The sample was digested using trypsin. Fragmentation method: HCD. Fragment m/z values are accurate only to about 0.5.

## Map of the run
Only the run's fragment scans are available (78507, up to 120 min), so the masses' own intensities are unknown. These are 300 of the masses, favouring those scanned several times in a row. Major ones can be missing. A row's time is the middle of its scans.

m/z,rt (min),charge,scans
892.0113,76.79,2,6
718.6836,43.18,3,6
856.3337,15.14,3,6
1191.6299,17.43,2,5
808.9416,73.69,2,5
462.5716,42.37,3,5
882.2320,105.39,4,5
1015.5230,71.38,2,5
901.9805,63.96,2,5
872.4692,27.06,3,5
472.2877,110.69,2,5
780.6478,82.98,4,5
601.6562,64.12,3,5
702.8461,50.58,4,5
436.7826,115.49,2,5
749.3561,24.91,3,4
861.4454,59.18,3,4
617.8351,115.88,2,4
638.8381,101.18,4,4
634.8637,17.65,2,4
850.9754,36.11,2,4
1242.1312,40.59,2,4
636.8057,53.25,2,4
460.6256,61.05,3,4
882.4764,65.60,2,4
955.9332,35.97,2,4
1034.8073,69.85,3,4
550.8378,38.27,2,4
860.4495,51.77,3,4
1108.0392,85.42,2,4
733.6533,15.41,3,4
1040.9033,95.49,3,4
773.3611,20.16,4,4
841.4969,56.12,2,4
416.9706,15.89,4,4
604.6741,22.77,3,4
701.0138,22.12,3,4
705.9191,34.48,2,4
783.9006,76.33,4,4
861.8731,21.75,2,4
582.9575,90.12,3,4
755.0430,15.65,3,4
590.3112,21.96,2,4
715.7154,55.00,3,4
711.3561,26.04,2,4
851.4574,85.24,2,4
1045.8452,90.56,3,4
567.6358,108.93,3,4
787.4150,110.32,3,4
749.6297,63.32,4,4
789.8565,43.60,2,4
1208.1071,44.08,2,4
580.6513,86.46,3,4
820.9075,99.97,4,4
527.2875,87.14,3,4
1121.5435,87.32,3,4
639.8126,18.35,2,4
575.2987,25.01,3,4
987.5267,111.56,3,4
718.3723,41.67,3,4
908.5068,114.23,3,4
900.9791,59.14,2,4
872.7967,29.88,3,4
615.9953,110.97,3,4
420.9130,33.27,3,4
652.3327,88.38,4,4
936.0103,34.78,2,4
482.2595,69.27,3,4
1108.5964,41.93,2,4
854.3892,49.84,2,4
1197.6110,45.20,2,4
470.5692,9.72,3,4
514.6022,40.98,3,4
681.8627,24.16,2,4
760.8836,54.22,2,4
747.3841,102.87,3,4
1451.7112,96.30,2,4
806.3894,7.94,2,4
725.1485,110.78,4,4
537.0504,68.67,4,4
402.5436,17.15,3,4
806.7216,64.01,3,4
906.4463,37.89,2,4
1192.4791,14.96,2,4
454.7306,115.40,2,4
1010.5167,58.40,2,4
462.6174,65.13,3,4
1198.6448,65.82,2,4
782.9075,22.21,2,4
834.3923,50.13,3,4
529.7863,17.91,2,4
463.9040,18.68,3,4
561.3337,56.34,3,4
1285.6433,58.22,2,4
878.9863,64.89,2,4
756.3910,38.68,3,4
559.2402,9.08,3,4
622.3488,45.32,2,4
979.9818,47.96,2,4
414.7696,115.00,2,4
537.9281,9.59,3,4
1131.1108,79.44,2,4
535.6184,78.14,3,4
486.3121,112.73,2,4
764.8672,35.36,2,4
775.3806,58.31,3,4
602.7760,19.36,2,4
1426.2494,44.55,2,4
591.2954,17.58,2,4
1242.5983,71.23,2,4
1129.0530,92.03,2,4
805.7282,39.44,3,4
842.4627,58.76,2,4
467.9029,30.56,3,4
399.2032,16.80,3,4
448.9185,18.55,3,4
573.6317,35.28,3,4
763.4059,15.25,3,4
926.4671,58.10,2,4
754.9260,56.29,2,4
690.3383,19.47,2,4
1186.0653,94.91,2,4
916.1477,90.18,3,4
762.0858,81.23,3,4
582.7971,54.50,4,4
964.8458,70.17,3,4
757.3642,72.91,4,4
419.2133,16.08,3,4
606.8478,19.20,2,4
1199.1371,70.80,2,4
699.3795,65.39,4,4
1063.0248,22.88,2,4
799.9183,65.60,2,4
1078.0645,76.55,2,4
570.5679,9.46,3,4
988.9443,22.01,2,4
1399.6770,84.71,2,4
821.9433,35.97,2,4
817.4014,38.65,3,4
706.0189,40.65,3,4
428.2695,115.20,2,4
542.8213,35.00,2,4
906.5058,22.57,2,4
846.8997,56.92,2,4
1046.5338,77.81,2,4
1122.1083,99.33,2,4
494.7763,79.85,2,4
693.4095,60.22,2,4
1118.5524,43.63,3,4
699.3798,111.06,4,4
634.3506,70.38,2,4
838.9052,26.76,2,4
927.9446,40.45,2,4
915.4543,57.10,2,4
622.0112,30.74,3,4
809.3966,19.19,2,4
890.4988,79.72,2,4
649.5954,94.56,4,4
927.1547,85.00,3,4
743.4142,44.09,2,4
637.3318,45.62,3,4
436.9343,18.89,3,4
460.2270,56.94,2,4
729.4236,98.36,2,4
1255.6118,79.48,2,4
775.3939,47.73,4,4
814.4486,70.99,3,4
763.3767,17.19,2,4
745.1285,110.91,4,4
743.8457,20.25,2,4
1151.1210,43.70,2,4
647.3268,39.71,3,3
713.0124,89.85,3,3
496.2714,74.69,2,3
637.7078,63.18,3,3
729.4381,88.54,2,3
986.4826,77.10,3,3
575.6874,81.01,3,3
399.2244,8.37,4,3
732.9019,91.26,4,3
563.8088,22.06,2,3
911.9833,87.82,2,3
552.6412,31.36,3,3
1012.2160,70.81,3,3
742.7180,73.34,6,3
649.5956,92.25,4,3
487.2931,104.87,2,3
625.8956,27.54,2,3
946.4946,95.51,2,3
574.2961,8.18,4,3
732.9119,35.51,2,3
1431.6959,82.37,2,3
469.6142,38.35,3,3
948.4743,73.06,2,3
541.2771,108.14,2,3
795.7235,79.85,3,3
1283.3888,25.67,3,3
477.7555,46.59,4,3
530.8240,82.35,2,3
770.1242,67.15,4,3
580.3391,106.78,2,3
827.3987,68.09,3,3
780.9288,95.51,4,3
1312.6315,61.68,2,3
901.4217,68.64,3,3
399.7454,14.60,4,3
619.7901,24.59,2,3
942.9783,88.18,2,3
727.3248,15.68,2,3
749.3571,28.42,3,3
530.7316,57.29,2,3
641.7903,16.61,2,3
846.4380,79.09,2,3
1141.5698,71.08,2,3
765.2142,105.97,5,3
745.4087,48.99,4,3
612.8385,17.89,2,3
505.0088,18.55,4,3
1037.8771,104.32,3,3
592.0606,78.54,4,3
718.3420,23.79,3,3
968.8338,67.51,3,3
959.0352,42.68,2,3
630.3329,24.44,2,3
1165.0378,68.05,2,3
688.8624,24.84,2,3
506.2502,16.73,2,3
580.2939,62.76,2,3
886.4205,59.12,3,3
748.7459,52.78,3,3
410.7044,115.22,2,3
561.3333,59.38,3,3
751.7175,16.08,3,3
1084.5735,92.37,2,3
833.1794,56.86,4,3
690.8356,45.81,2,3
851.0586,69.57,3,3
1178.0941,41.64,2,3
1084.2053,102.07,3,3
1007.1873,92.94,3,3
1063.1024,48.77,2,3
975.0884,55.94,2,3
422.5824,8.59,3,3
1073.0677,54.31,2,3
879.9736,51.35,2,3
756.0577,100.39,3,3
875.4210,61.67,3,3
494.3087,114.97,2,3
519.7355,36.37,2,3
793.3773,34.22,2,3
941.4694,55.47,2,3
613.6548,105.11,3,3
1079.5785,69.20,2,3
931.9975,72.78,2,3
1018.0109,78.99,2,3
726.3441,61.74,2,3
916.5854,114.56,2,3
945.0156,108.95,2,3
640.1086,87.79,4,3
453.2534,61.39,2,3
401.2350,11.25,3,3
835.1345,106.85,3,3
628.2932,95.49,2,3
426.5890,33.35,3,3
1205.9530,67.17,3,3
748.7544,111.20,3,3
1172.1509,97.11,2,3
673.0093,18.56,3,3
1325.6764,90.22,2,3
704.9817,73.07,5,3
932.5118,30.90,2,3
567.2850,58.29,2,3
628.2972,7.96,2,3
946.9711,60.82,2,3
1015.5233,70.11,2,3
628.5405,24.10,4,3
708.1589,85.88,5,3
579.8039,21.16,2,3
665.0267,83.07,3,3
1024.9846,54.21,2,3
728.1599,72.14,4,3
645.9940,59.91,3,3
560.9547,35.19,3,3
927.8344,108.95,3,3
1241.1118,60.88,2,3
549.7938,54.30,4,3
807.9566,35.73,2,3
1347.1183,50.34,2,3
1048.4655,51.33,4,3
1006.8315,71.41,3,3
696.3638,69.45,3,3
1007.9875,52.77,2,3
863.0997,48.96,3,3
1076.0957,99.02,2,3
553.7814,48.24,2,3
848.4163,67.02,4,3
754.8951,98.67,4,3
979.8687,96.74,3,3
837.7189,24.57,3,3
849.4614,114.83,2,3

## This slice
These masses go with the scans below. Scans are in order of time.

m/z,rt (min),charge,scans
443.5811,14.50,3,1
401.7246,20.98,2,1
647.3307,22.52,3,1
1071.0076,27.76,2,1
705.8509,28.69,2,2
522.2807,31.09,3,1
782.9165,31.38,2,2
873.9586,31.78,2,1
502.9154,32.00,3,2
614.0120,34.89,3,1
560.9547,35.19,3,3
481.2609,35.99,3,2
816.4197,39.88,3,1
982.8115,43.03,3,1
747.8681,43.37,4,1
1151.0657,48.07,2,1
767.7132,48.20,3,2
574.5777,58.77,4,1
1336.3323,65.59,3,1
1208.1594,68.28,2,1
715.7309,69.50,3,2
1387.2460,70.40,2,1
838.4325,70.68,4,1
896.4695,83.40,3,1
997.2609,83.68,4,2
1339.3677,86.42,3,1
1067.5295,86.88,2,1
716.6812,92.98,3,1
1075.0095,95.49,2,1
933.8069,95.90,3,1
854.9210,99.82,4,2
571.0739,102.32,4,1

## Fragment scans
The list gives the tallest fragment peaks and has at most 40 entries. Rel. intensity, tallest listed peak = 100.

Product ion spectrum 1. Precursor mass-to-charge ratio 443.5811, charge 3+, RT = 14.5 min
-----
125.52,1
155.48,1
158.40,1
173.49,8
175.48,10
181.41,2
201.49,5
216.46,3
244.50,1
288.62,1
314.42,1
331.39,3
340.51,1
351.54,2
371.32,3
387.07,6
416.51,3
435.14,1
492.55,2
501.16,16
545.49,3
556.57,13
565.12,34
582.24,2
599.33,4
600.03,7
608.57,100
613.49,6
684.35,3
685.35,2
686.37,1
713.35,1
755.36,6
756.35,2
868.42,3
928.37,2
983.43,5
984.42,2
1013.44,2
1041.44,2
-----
Call: LSQDLAREQIR
Reliability: very high, 99%
Peaks accounted for:
175.48	y1 +R
416.51	y3 +QI
545.49	y4 +E
387.07	y6²⁺ +AR
501.16	y8²⁺ +DL
565.12	y9²⁺ +Q
608.57	y10²⁺ +S
201.49	b2 +LS
173.49	a2

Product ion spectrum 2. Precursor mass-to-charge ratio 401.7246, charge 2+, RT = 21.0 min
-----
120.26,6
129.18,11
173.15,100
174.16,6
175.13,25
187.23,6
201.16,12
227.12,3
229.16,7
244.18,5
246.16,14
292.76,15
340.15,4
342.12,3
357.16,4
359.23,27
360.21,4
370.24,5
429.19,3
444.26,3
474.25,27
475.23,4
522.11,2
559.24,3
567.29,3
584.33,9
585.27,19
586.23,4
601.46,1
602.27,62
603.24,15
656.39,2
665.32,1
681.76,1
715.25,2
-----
Call: SLQDLAR
Reliability: moderate, 80%
Close rivals: LSQDLAR [very low, 15%]
The evidence is split between these peptides.
Peaks accounted for under the best match:
175.13	y1 +R
246.16	y2 +A
359.23	y3 +L
474.25	y4 +D
602.27	y5 +Q
201.16	b2 +SL
444.26	b4 +QD
229.16	y2-NH3
342.12	y3-NH3
584.33	y5-H2O
585.27	y5-NH3
292.76	y5-H2O²⁺
173.15	a2
360.21	y3 13C
475.23	y4 13C
586.23	y5-NH3 13C
603.24	y5 13C

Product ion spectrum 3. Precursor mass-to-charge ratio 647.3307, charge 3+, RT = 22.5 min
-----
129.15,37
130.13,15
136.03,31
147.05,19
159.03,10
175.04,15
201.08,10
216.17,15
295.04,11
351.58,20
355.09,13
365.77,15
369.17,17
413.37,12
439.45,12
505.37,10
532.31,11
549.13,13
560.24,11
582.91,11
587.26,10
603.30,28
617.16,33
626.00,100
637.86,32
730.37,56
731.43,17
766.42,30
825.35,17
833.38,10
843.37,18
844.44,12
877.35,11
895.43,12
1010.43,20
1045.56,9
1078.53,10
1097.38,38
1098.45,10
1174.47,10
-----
Call: AM(ox)RELLLSDEYAEQKK
Reliability: very high, 99%
Peaks accounted for:
147.05	y1 +K
532.31	y4 +EQK
603.30	y5 +A
766.42	y6 +Y
895.43	y7 +E
1010.43	y8 +D
1097.38	y9 +S
549.13	y9²⁺
617.16	b5
730.37	b6 +L
365.77	b6²⁺
843.37	b7 +L
1045.56	b9 +SD
1174.47	b10 +E
833.38	b14²⁺
129.15	y1-H2O
877.35	y7-H2O
201.08	b2-H2O
825.35	b7-H2O or b14-NH3²⁺
136.03	immonium Y
731.43	b6 13C
844.44	b7 13C
1098.45	y9 13C

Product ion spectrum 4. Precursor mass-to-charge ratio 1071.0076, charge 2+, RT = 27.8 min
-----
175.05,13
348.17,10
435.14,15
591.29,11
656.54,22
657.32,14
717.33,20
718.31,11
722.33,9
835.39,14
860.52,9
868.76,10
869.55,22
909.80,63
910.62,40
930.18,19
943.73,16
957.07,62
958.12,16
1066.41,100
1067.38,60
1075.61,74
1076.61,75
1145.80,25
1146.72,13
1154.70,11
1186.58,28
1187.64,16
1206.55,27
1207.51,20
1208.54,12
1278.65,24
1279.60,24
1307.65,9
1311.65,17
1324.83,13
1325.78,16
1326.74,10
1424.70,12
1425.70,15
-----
Call: STTN(deam)HDHHIYVLMGVSGSGK
Reliability: low, 60%
Peaks accounted for:
348.17	y4
435.14	y5 +S
591.29	y7 +GV
722.33	y8 +M
835.39	y9 +L
868.76	y16²⁺

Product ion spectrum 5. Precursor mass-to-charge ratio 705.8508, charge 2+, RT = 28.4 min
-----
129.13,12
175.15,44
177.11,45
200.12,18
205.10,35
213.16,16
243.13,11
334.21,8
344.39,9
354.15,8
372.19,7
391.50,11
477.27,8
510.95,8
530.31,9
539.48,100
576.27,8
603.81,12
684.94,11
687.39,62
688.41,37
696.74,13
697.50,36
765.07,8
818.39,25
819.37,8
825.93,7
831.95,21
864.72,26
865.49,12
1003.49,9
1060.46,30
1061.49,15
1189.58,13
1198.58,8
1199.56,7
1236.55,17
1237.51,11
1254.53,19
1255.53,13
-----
Call: GFEGGQMPLYRR
Reliability: high, 90%
Peaks accounted for:
175.15	y1 +R
510.95	y8²⁺
539.48	y9²⁺ +G
603.81	y10²⁺ +E
205.10	b2 +GF
334.21	b3 +E
576.27	b6 +GGQ
1236.55	b11
477.27	y3-NH3
687.39	y5-NH3
818.39	y6-NH3
1003.49	y8-NH3
1060.46	y9-NH3
1189.58	y10-NH3
177.11	a2
696.74	precursor-H2O²⁺
819.37	y6-NH3 13C
1061.49	y9-NH3 13C
1237.51	b11 13C

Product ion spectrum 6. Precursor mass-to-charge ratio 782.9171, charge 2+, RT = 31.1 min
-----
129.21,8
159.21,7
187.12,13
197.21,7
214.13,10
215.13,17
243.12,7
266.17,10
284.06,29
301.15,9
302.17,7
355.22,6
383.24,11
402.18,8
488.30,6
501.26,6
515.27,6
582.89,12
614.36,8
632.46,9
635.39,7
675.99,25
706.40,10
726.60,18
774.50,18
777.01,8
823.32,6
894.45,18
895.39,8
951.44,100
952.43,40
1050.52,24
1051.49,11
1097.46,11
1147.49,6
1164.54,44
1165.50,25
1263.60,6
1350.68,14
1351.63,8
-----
Call: ITSVNVGGMAFRQGK
Reliability: very high, 99%
Peaks accounted for:
488.30	y4
635.39	y5 +F
706.40	y6 +A
894.45	y8 +GM
951.44	y9 +G
1050.52	y10 +V
1164.54	y11 +N
582.89	y11²⁺
1263.60	y12 +V
632.46	y12²⁺
1350.68	y13 +S
675.99	y13²⁺
726.60	y14²⁺ +T
215.13	b2 +IT
302.17	b3 +S
515.27	b5 +VN
614.36	b6 +V
129.21	y1-H2O
1147.49	y11-NH3
197.21	b2-H2O
284.06	b3-H2O
383.24	b4-H2O
187.12	a2 or y2-NH3
895.39	y8 13C
952.43	y9 13C
1051.49	y10 13C
1165.50	y11 13C
1351.63	y13 13C

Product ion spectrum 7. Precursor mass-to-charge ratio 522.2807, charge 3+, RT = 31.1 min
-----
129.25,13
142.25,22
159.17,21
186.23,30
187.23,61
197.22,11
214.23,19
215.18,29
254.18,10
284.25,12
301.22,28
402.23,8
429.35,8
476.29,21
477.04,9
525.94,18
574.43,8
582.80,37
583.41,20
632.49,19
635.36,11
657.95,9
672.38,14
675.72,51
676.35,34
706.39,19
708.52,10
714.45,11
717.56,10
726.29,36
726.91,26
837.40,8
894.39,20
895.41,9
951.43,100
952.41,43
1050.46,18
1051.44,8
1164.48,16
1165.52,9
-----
Same neutral mass as scan 6, in a different charge state and at about the same time. The peaks in common include that scan's y8, y9, y10, y11, y11²⁺, y12²⁺, y13²⁺ and y14²⁺.
Call: ITSVNVGGMAFRQGK
Reliability: very high, 99%
Peaks accounted for:
635.36	y5
706.39	y6 +A
837.40	y7 +M
894.39	y8 +G
951.43	y9 +G
476.29	y9²⁺
1050.46	y10 +V
525.94	y10²⁺
1164.48	y11 +N
582.80	y11²⁺
632.49	y12²⁺ +V
675.72	y13²⁺ +S
726.29	y14²⁺ +T
215.18	b2 +IT
574.43	y11-NH3²⁺
717.56	y14-H2O²⁺
672.38	b13-H2O²⁺
187.23	a2
895.41	y8 13C
952.41	y9 13C
1051.44	y10 13C
1165.52	y11 13C

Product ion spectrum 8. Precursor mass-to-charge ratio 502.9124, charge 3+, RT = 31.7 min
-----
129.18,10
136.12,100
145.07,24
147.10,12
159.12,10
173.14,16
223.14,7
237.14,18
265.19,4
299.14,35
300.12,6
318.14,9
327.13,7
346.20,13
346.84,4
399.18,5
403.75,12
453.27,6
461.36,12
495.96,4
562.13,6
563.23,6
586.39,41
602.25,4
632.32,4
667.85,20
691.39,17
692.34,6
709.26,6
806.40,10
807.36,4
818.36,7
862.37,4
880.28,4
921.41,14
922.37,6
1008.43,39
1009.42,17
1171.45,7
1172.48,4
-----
Call: ATYYSN(deam)DFRAGLK
Reliability: very high, 98%
Peaks accounted for:
147.10	y1 +K
159.12	y3²⁺ +GL
691.39	y6 +FRA
346.20	y6²⁺
806.40	y7 +D
403.75	y7²⁺
921.41	y8 +N(deam)
461.36	y8²⁺
1008.43	y9 +S
1171.45	y10 +Y
586.39	y10²⁺
667.85	y11²⁺ +Y
173.14	b2 +AT
299.14	y3-H2O
495.96	y9-H2O²⁺
709.26	y12-H2O²⁺
318.14	b3-H2O
145.07	a2
136.12	immonium Y
692.34	y6 13C
807.36	y7 13C
922.37	y8 13C
1009.42	y9 13C

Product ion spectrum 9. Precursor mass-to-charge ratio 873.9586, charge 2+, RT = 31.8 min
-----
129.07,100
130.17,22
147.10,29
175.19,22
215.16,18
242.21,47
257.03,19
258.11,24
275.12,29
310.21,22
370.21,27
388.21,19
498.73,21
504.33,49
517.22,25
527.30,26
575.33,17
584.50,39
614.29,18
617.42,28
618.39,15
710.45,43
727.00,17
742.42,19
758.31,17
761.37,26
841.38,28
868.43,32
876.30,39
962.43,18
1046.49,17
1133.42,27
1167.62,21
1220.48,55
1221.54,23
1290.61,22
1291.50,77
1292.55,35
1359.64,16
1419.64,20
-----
Call: ITIKASSGLN(deam)EDEIQK
Reliability: very high, 98%
Peaks accounted for:
147.10	y1 +K
275.12	y2 +Q
388.21	y3 +I
517.22	y4 +E
761.37	y6 +ED
876.30	y7 +N(deam)
1046.49	y9 +GL
1133.42	y10 +S
1220.48	y11 +S
1291.50	y12 +A
1419.64	y13 +K
710.45	y13²⁺
215.16	b2 +IT
527.30	b5 +IKA
614.29	b6 +S
758.31	b8 +SG
1359.64	b13
129.07	y1-H2O
257.03	y2-H2O
258.11	y2-NH3
370.21	y3-H2O
310.21	b3-H2O
1221.54	y11 13C
1292.55	y12 13C

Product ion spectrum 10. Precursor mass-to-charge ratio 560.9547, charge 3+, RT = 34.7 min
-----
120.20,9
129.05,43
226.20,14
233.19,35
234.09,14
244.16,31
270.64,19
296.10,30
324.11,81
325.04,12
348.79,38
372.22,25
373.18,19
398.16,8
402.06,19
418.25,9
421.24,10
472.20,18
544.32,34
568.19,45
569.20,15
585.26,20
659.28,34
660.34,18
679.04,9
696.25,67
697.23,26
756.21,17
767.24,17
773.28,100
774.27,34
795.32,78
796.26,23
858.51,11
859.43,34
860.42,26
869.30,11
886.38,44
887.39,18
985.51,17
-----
Call: no reliable match

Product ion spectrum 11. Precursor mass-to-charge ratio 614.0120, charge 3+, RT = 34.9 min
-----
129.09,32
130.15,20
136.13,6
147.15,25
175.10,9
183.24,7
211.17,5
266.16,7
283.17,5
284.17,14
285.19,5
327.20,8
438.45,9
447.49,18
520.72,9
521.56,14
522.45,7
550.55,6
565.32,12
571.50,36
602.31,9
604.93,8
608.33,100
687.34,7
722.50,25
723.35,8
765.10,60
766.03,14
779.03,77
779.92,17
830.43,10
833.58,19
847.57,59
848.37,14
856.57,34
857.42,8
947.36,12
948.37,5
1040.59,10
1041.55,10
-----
Call: AGRGFSLEELRVAGIHK
Reliability: high, 90%
Peaks accounted for:
147.15	y1 +K
284.17	y2 +H
447.49	y8²⁺
856.57	y15²⁺
571.50	y15³⁺
129.09	b2 +AG
947.36	b9
722.50	b14²⁺
847.57	b16²⁺ +IH
266.16	y2-H2O
608.33	precursor-H2O³⁺
948.37	b9 13C

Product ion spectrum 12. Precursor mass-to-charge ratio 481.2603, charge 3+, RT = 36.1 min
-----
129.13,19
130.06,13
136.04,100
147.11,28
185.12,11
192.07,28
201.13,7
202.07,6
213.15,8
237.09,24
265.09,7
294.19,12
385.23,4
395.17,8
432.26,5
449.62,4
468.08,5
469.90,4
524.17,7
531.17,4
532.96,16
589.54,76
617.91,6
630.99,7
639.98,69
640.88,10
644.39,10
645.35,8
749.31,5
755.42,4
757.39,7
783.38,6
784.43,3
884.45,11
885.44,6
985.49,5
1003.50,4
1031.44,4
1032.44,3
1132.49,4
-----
Call: YTLERVGVETFK
Reliability: very high, 99%
Peaks accounted for:
147.11	y1 +K
294.19	y2 +F
395.17	y3 +T
532.96	y9²⁺
589.54	y10²⁺ +L
639.98	y11²⁺ +T
265.09	b2 +YT
129.13	y1-H2O
630.99	y11-H2O²⁺
237.09	a2
136.04	immonium Y

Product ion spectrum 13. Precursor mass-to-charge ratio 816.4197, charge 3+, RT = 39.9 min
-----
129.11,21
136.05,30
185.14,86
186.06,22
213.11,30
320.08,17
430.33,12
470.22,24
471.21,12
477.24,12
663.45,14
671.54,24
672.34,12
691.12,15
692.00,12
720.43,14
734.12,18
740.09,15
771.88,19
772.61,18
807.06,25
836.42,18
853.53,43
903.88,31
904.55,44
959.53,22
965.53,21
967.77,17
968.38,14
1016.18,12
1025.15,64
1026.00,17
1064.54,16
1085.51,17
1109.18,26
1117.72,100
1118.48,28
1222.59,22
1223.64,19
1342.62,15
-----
Call: LVGQN(deam)QTYTVQEGDKNLQAIAR
Reliability: very low, 35%
Close rivals: LVGQNQ(deam)TYTVQEGDKNLQAIAR [very low, 20%]; LVGQ(deam)NQTYTVQEGDKNLQAIAR [very low, 20%]; LVGQNQTYTVQEGDKNLQAIAR with an M+1 precursor [very low, 10%]
Peaks accounted for under the best match:
430.33	y4
671.54	y6 +LQ
1085.51	y10
1342.62	y12 +QE
771.88	y14²⁺ +TV
853.53	y15²⁺ +Y
903.88	y16²⁺ +T
968.38	y17²⁺ +Q
1025.15	y18²⁺ +N(deam)
1117.72	y20²⁺ +GQ
213.11	b2 +LV
1109.18	y20-H2O²⁺
185.14	a2
136.05	immonium Y
672.34	y6 13C

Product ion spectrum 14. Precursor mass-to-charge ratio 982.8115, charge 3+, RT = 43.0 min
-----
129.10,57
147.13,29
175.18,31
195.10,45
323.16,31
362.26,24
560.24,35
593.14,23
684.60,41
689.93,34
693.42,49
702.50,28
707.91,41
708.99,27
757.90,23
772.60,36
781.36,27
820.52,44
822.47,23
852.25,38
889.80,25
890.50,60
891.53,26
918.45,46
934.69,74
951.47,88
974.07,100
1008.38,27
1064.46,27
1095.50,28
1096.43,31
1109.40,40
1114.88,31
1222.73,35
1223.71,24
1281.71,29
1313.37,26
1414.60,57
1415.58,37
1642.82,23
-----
Call: GHKAGEEFTIDVTFPEEYHAENLKGK
Reliability: high, 90%
Peaks accounted for:
147.13	y1 +K
1414.60	y12
707.91	y12²⁺
781.36	y13²⁺ +F
918.45	y24³⁺
195.10	b2 +GH
323.16	b3 +K
593.14	b11²⁺
693.42	b13²⁺ +VT
129.10	y1-H2O
757.90	b14-H2O²⁺
684.60	b18³⁺ or b13-H2O²⁺
1415.58	y12 13C

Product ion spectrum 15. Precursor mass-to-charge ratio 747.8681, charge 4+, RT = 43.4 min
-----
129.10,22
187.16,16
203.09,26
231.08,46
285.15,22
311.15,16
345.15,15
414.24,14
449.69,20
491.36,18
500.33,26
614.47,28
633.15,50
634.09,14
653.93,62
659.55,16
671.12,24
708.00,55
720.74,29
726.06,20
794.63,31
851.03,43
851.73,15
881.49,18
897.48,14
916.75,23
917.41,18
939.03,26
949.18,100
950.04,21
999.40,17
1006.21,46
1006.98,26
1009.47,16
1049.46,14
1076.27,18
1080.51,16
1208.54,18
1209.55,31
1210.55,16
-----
Call: GHK(ac)AGEEFTIDVTFPEEYHAENLKGK
Reliability: very low, 30%
Close rivals: (ac)-GHKAGEEFTIDVTFPEEYHAENLKGK [very low, 5%]
Localization is not certain.
Peaks accounted for under the best match:
659.55	y11²⁺
708.00	y12²⁺ +P
881.49	y15²⁺ +VTF
939.03	y16²⁺ +D
449.69	b8²⁺
999.40	b9 +T
500.33	b9²⁺
614.47	b11²⁺ +ID
129.10	y1-H2O
187.16	y2-NH3
1209.55	b11-H2O

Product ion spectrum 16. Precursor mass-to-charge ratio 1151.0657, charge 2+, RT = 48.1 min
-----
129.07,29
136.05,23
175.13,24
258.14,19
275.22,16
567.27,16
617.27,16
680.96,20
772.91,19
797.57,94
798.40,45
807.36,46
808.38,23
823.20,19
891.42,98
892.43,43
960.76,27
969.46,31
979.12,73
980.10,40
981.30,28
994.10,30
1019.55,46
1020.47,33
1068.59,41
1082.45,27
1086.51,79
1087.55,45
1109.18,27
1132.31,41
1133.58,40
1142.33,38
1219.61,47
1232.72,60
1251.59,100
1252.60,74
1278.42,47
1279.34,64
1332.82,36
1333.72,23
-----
Call: IGYSGDSSSDISLKPLNYEQK
Reliability: high, 90%
Peaks accounted for:
275.22	y2 +QK
567.27	y4 +YE
891.42	y7 +PLN
1019.55	y8 +K
1219.61	y10 +SL
1332.82	y11 +I
969.46	b10
1082.45	b11 +I
129.07	y1-H2O
258.14	y2-NH3
1142.33	precursor-H2O²⁺
136.05	immonium Y
892.43	y7 13C
1020.47	y8 13C
1333.72	y11 13C

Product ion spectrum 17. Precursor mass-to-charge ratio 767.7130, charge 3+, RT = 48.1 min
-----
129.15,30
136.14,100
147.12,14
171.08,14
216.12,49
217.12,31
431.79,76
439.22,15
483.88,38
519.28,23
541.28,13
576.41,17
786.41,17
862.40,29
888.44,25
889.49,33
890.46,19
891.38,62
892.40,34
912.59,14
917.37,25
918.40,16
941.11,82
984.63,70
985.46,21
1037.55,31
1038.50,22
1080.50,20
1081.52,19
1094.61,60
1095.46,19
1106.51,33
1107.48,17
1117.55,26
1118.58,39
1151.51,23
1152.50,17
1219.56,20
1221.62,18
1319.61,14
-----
Call: IGYSGDSSSDISLKPLNYEQK
Reliability: high, 90%
Peaks accounted for:
147.12	y1 +K
891.38	y7
1219.56	y10 +SLK
912.59	y16²⁺
941.11	y17²⁺ +G
984.63	y18²⁺ +S
1094.61	y20²⁺ +GY
171.08	b2 +IG
129.15	y1-H2O
1151.51	b12-H2O
576.41	b12-H2O²⁺
136.14	immonium Y
892.40	y7 13C
1152.50	b12-H2O 13C

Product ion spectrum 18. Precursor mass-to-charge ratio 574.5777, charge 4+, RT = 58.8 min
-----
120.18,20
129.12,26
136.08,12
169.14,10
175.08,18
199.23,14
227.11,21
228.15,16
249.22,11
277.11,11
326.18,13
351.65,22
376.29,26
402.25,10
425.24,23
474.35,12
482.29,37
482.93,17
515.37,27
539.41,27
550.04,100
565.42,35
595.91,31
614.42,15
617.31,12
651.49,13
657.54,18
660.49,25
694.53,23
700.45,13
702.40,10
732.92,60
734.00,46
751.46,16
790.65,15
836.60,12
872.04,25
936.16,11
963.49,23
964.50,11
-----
Call: VPEVKYIFELNPDHVLVKR
Reliability: very high, 99%
Peaks accounted for:
175.08	y1 +R
402.25	y3 +VK
515.37	y4 +L
614.42	y5 +V
751.46	y6 +H
376.29	y6²⁺
963.49	y8 +PD
482.29	y8²⁺
539.41	y9²⁺ +N
595.91	y10²⁺ +L
660.49	y11²⁺ +E
790.65	y13²⁺ +IF
872.04	y14²⁺ +Y
936.16	y15²⁺ +K
700.45	y17³⁺ +EV
732.92	y18³⁺ +P
326.18	b3 +VPE
425.24	b4 +V
277.11	b5²⁺ +K
169.14	a2
651.49	y11-H2O²⁺ or y16-H2O³⁺
120.18	immonium F
136.08	immonium Y
964.50	y8 13C

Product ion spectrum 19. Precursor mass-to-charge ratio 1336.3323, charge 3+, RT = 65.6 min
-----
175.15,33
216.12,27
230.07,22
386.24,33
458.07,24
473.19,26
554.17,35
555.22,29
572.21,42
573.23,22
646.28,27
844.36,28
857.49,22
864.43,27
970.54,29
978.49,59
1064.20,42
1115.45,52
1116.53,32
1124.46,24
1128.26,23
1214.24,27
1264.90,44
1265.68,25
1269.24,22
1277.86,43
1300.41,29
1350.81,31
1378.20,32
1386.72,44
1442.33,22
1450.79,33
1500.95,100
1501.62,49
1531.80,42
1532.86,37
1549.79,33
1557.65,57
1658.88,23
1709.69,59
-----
Call: TNTSSVTTTITQATATANTANTEN(deam)SPQALHNSQFLLTR
Reliability: very low, 20%
Close rivals: TNTSSVTTTITQATATANTAN(deam)TENSPQALHNSQFLLTR [very low, 20%]; TNTSSVTTTITQATATAN(deam)TANTENSPQALHNSQFLLTR [very low, 20%]; TNTSSVTTTITQATATANTANTENSPQ(deam)ALHNSQFLLTR [very low, 10%]
Localization is not certain.
Peaks accounted for under the best match:
175.15	y1 +R
864.43	y7
978.49	y8 +N
1115.45	y9 +H
1300.41	y24²⁺
1350.81	y25²⁺ +T
1386.72	y26²⁺ +A
1450.79	y27²⁺ +Q
1500.95	y28²⁺ +T
1557.65	y29²⁺ +I
1658.88	y31²⁺ +TT
1709.69	y32²⁺ +T
216.12	b2 +TN
473.19	b5-H2O
572.21	b6-H2O
1264.90	y36³⁺ or y23²⁺
1116.53	y9 13C

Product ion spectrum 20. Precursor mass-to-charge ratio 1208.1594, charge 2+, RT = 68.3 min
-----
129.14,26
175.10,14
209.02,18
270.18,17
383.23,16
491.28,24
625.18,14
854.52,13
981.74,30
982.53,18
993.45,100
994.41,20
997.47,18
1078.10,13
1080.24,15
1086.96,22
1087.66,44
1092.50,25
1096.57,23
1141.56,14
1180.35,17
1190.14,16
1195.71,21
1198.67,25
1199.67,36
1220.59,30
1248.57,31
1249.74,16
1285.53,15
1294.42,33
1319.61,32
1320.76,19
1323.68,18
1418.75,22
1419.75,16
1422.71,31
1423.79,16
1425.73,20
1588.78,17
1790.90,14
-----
Call: NKPATLSTGLVIQVPEYLSAGEK
Reliability: high, 85%
Peaks accounted for:
491.28	y5
993.45	y9
1092.50	y10 +V
1220.59	y11 +Q
1790.90	y17
1086.96	y21²⁺
625.18	b6
1195.71	b12
1323.68	b13 +Q
1422.71	b14 +V
129.14	y1-H2O
1078.10	y21-H2O²⁺
383.23	a4
994.41	y9 13C
1423.79	b14 13C

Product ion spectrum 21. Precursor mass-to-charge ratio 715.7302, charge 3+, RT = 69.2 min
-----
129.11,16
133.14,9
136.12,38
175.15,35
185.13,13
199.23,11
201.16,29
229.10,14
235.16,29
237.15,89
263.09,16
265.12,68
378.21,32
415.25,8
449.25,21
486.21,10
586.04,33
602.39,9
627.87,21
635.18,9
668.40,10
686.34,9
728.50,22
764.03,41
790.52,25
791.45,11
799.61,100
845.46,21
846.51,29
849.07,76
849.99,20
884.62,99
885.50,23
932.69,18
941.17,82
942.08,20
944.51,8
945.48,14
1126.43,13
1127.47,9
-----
Call: TYLAVAAAVDALERQEIRR
Reliability: high, 90%
Peaks accounted for:
175.15	y1 +R
586.04	y9²⁺
728.50	y12²⁺ +AVD
486.21	y12³⁺
764.03	y13²⁺ +A
799.61	y14²⁺ +A
849.07	y15²⁺ +V
884.62	y16²⁺ +A
941.17	y17²⁺ +L
627.87	y17³⁺
265.12	b2 +TY
133.14	b2²⁺
378.21	b3 +L
449.25	b4 +A
790.52	y14-H2O²⁺
237.15	a2
136.12	immonium Y

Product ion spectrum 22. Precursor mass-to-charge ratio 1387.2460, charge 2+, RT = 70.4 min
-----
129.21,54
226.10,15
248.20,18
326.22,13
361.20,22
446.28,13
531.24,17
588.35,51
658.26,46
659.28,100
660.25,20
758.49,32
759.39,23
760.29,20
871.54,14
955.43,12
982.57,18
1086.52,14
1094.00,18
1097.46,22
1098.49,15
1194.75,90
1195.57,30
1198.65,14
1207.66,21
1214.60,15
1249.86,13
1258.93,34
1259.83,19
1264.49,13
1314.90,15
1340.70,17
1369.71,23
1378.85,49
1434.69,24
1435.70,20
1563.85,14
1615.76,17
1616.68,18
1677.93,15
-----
Call: WAKPKELEDLEGYQNTIVAGGLITK
Reliability: very high, 99%
Peaks accounted for:
248.20	y2 +TK
361.20	y3 +I
531.24	y5 +GL
588.35	y6 +G
659.28	y7 +A
758.49	y8 +V
871.54	y9 +I
1086.52	y11 +NT
1214.60	y12 +Q
1434.69	y14 +GY
1563.85	y15 +E
1194.75	y22²⁺
1258.93	y23²⁺ +K
982.57	b8
1097.46	b9 +D
129.21	y1-H2O
955.43	y10-NH3
1249.86	y23-H2O²⁺
660.25	y7 13C
1098.49	b9 13C
1435.70	y14 13C

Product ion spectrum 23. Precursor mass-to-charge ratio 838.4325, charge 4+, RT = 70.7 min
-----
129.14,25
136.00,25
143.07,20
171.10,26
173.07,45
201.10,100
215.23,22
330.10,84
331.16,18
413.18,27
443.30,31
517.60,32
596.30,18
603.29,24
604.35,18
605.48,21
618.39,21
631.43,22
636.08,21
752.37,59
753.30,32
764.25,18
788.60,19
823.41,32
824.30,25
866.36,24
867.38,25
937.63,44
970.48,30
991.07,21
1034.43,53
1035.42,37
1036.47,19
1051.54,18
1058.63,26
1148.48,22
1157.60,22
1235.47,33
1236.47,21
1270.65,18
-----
Call: none found

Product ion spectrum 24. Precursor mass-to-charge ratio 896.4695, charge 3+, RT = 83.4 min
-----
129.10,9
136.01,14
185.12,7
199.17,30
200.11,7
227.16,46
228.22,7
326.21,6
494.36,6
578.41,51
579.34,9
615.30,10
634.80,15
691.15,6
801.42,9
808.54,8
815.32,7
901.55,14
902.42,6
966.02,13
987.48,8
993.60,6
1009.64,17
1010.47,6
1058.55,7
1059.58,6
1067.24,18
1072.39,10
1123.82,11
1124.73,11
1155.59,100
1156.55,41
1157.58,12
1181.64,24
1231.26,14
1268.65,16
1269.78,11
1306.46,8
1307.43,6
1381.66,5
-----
Call: LLVDNN(deam)SEGEYAIIPASVADKIAQR
Reliability: moderate, 75%
Close rivals: LLVDN(deam)NSEGEYAIIPASVADKIAQR [very low, 20%]
Localization is not certain.
Peaks accounted for under the best match:
615.30	y5
801.42	y7 +AD
987.48	y9 +SV
494.36	y9²⁺
1058.55	y10 +A
1155.59	y11 +P
578.41	y11²⁺
1268.65	y12 +I
634.80	y12²⁺
1381.66	y13 +I
691.15	y13²⁺
808.54	y15²⁺ +YA
901.55	y17²⁺ +GE
966.02	y18²⁺ +E
1009.64	y19²⁺ +S
1067.24	y20²⁺ +N(deam)
1123.82	y21²⁺ +N
1181.64	y22²⁺ +D
1231.26	y23²⁺ +V
227.16	b2 +LL
326.21	b3 +V
1072.39	b10
1306.46	b12 +YA
199.17	a2
136.01	immonium Y
1059.58	y10 13C
1156.55	y11 13C
1269.78	y12 13C
1307.43	b12 13C

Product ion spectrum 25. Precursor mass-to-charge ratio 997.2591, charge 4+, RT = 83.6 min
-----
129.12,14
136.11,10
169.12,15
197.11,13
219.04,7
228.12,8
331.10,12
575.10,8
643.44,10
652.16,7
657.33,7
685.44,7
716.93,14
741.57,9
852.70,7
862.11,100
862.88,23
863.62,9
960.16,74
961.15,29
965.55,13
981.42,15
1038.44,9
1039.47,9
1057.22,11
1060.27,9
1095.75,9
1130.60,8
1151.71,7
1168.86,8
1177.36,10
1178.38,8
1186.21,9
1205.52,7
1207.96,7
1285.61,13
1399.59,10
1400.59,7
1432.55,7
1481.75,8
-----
Call: FVPREEGPYEVEVTYDGVPVPGSPFPLEAVAPTKPSK with an M+1 precursor
Reliability: very low, 30%
Close rivals: FVPR(cit)EEGPYEVEVTYDGVPVPGSPFPLEAVAPTKPSK [very low, 5%]
A deamidated peptide is hard to tell from a heavier isotope of the unmodified one.
Peaks accounted for under the best match:
331.10	y3 +PSK
657.33	y6 +PTK
1481.75	y14
741.57	y14²⁺
862.11	y17²⁺ +PGS
960.16	y19²⁺ +PV
1038.44	y21²⁺ +GV
1095.75	y22²⁺ +D
1177.36	y23²⁺ +Y
652.16	b11²⁺
1432.55	b12 +E
716.93	b12²⁺
129.12	y1-H2O
1285.61	b11-H2O
219.04	a2
136.11	immonium Y

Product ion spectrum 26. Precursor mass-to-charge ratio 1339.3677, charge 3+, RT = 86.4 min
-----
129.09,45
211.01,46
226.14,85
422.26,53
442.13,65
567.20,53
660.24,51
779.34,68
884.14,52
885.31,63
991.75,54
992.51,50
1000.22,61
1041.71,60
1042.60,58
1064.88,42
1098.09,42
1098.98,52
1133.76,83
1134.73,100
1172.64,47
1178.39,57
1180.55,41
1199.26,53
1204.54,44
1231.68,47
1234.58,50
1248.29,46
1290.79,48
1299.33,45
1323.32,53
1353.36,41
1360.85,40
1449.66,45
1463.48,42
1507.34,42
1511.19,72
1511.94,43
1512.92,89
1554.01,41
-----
Call: LAIVIDDFGYRPHNENQVLAMPSAISVAVLPDSPHAR with an M+3 precursor
Reliability: high, 85%
Peaks accounted for:
567.20	y5
779.34	y7 +PD
885.31	y25³⁺
1360.85	b12
1041.71	b18²⁺
1098.09	b19²⁺ +L
1133.76	b20²⁺ +A
1199.26	b21²⁺ +M

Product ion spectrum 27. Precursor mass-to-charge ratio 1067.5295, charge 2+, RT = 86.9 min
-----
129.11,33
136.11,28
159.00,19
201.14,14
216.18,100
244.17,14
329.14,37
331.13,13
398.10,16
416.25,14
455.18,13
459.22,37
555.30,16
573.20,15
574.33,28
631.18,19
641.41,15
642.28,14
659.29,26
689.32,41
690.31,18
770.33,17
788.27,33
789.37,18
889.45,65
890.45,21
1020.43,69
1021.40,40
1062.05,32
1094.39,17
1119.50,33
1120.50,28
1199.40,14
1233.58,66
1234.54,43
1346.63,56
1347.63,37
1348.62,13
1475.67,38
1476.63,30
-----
Call: SQLSGWELNVMTVDDLQAK
Reliability: very high, 99%
Peaks accounted for:
459.22	y4
574.33	y5 +D
689.32	y6 +D
889.45	y8 +TV
1020.43	y9 +M
1119.50	y10 +V
1233.58	y11 +N
1346.63	y12 +L
1475.67	y13 +E
216.18	b2 +SQ
329.14	b3 +L
416.25	b4 +S
659.29	b6 +GW
788.27	b7 +E
129.11	y1-H2O
201.14	y2-NH3
398.10	b4-H2O
455.18	b5-H2O
641.41	b6-H2O
631.18	a6
770.33	b7-H2O or y7-H2O
159.00	immonium W
690.31	y6 13C
789.37	b7 13C
890.45	y8 13C
1021.40	y9 13C
1120.50	y10 13C
1234.54	y11 13C
1347.63	y12 13C
1476.63	y13 13C

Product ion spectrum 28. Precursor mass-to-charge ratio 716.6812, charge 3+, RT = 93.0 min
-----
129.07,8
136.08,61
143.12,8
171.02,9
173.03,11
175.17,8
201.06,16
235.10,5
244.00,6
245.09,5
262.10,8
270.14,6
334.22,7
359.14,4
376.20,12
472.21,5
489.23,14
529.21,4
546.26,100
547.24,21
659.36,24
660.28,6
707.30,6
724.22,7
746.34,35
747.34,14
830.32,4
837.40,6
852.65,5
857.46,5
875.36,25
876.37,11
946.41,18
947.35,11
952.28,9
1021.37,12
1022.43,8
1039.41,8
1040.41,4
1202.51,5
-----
Call: VAYFNELDSYAESLGLNSR
Reliability: very high, 99%
Peaks accounted for:
175.17	y1 +R
262.10	y2 +S
376.20	y3 +N
489.23	y4 +L
546.26	y5 +G
659.36	y6 +L
746.34	y7 +S
875.36	y8 +E
946.41	y9 +A
171.02	b2 +VA
334.22	b3 +Y
724.22	b6 +FNE
837.40	b7 +L
952.28	b8 +D
1039.41	b9 +S
1202.51	b10 +Y
830.32	b15²⁺
244.00	y2-H2O
359.14	y3-NH3
472.21	y4-NH3
529.21	y5-NH3
857.46	y8-H2O
707.30	b6-NH3
1021.37	b9-H2O
143.12	a2
136.08	immonium Y
547.24	y5 13C
660.28	y6 13C
747.34	y7 13C
876.37	y8 13C
947.35	y9 13C
1022.43	b9-H2O 13C
1040.41	b9 13C

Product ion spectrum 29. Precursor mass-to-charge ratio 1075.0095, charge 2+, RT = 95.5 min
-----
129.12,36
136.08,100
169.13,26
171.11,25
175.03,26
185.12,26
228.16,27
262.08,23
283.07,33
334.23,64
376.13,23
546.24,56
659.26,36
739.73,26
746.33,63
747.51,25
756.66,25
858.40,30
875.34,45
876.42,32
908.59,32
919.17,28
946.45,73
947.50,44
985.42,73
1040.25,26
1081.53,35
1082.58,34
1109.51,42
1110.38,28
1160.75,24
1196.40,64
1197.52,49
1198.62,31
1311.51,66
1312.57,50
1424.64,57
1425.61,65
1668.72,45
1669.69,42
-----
Compared with scan 28, the neutral mass is about 0.98 Da heavier. Shared peaks include scan 28's y1, y2, y3, y5, y6, y7, y8 and y9.
Call: VAYFN(deam)ELDSYAESLGLNSR
Reliability: high, 85%
Peaks accounted for:
175.03	y1 +R
262.08	y2 +S
376.13	y3 +N
546.24	y5 +GL
659.26	y6 +L
746.33	y7 +S
875.34	y8 +E
946.45	y9 +A
1109.51	y10 +Y
1196.40	y11 +S
1311.51	y12 +D
1424.64	y13 +L
1668.72	y15 +N(deam)E
908.59	y16²⁺ +F
171.11	b2 +VA
334.23	b3 +Y
1040.25	b9
858.40	y8-NH3
136.08	immonium Y
747.51	y7 13C
876.42	y8 13C
947.50	y9 13C
1110.38	y10 13C
1197.52	y11 13C
1312.57	y12 13C
1669.69	y15 13C

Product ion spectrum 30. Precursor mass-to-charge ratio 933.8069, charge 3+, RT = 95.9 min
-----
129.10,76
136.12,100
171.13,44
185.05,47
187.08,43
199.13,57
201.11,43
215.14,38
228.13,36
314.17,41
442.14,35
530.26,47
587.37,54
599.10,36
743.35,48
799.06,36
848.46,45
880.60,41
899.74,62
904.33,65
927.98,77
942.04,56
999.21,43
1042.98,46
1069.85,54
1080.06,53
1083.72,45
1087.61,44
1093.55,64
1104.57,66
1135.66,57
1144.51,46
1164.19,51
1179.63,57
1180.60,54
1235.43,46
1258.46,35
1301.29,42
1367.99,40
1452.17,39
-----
Call: TPN(deam)QAQYIANILDHDITFGVGPAGTGK
Reliability: moderate, 80%
Close rivals: TPNQ(deam)AQYIANILDHDITFGVGPAGTGK [very low, 5%]
Localization is not certain.
Peaks accounted for under the best match:
530.26	y6
587.37	y7 +G
743.35	y9 +GV
1104.57	y12 +ITF
942.04	y19²⁺
1080.06	y21²⁺ +YI
1144.51	y22²⁺ +Q
1179.63	y23²⁺ +A
1301.29	y25²⁺ +N(deam)Q
199.13	b2 +TP
314.17	b3 +N(deam)
442.14	b4 +Q
848.46	b15²⁺
1135.66	b21²⁺
129.10	y1-H2O
171.13	a2
927.98	precursor-H2O³⁺
136.12	immonium Y

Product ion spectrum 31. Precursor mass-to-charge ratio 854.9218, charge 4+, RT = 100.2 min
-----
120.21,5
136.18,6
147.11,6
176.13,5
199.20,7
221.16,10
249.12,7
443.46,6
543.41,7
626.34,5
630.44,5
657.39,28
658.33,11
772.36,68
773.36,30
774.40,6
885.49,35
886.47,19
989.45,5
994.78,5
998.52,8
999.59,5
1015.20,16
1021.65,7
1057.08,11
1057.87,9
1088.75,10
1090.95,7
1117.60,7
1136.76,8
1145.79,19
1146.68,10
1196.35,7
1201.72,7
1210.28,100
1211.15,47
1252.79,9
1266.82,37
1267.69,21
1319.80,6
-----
Call: FTEGAFKDWGYQLAREEFGGELIDGGPWLK
Reliability: high, 90%
Peaks accounted for:
147.11	y1 +K
543.41	y4 +PWL
657.39	y6 +GG
772.36	y7 +D
885.49	y8 +I
443.46	y8²⁺
998.52	y9 +L
994.78	y26³⁺
1057.08	y28³⁺ +EG
249.12	b2 +FT
1015.20	b17²⁺
1088.75	b18²⁺ +F
1145.79	b20²⁺ +GG
1210.28	b21²⁺ +E
1266.82	b22²⁺ +L
1136.76	b20-H2O²⁺
221.16	a2
136.18	immonium Y
658.33	y6 13C
773.36	y7 13C
886.47	y8 13C
999.59	y9 13C

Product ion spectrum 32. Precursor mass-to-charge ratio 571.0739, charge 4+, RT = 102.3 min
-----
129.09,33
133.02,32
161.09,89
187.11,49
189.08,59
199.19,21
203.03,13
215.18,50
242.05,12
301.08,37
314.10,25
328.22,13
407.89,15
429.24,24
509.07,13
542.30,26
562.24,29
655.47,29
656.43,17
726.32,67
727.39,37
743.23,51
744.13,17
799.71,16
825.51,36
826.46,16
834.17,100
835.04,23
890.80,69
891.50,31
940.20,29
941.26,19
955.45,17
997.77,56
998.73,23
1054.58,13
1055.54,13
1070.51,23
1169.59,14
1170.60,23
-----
Call: GMVDVIGWRLDDVVALIKGPK
Reliability: very high, 99%
Peaks accounted for:
301.08	y3 +GPK
429.24	y4 +K
215.18	y4²⁺
542.30	y5 +I
655.47	y6 +L
328.22	y6²⁺
726.32	y7 +A
825.51	y8 +V
834.17	y15²⁺
890.80	y16²⁺ +I
940.20	y17²⁺ +V
997.77	y18²⁺ +D
189.08	b2 +GM
129.09	y1-H2O
161.09	a2
727.39	y7 13C
826.46	y8 13C

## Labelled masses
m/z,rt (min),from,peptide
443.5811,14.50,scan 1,LSQDLAREQIR
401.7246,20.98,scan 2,SLQDLAR (uncertain)
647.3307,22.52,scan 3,AM(ox)RELLLSDEYAEQKK
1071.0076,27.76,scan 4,STTN(deam)HDHHIYVLMGVSGSGK (uncertain)
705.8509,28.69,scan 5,GFEGGQMPLYRR
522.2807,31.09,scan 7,ITSVNVGGMAFRQGK
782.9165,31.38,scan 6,ITSVNVGGMAFRQGK
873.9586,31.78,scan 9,ITIKASSGLN(deam)EDEIQK
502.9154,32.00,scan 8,ATYYSN(deam)DFRAGLK
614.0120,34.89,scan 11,AGRGFSLEELRVAGIHK
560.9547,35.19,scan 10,no label
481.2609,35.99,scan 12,YTLERVGVETFK
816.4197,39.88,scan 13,LVGQN(deam)QTYTVQEGDKNLQAIAR (modification uncertain)
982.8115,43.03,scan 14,GHKAGEEFTIDVTFPEEYHAENLKGK
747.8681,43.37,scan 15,GHK(ac)AGEEFTIDVTFPEEYHAENLKGK (only a guess)
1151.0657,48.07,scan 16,IGYSGDSSSDISLKPLNYEQK
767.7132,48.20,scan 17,IGYSGDSSSDISLKPLNYEQK
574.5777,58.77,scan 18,VPEVKYIFELNPDHVLVKR
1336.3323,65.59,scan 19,TNTSSVTTTITQATATANTANTEN(deam)SPQALHNSQFLLTR (only a guess)
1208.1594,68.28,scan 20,NKPATLSTGLVIQVPEYLSAGEK
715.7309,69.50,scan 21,TYLAVAAAVDALERQEIRR
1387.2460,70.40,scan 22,WAKPKELEDLEGYQNTIVAGGLITK
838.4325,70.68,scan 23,no label
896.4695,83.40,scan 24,LLVDNN(deam)SEGEYAIIPASVADKIAQR (site uncertain)
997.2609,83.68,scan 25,FVPREEGPYEVEVTYDGVPVPGSPFPLEAVAPTKPSK with an M+1 precursor (only a guess)
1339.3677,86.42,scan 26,LAIVIDDFGYRPHNENQVLAMPSAISVAVLPDSPHAR with an M+3 precursor
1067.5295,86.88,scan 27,SQLSGWELNVMTVDDLQAK
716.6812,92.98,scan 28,VAYFNELDSYAESLGLNSR
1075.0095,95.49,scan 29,VAYFN(deam)ELDSYAESLGLNSR
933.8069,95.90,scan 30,TPN(deam)QAQYIANILDHDITFGVGPAGTGK (site uncertain)
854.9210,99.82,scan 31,FTEGAFKDWGYQLAREEFGGELIDGGPWLK
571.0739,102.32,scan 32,GMVDVIGWRLDDVVALIKGPK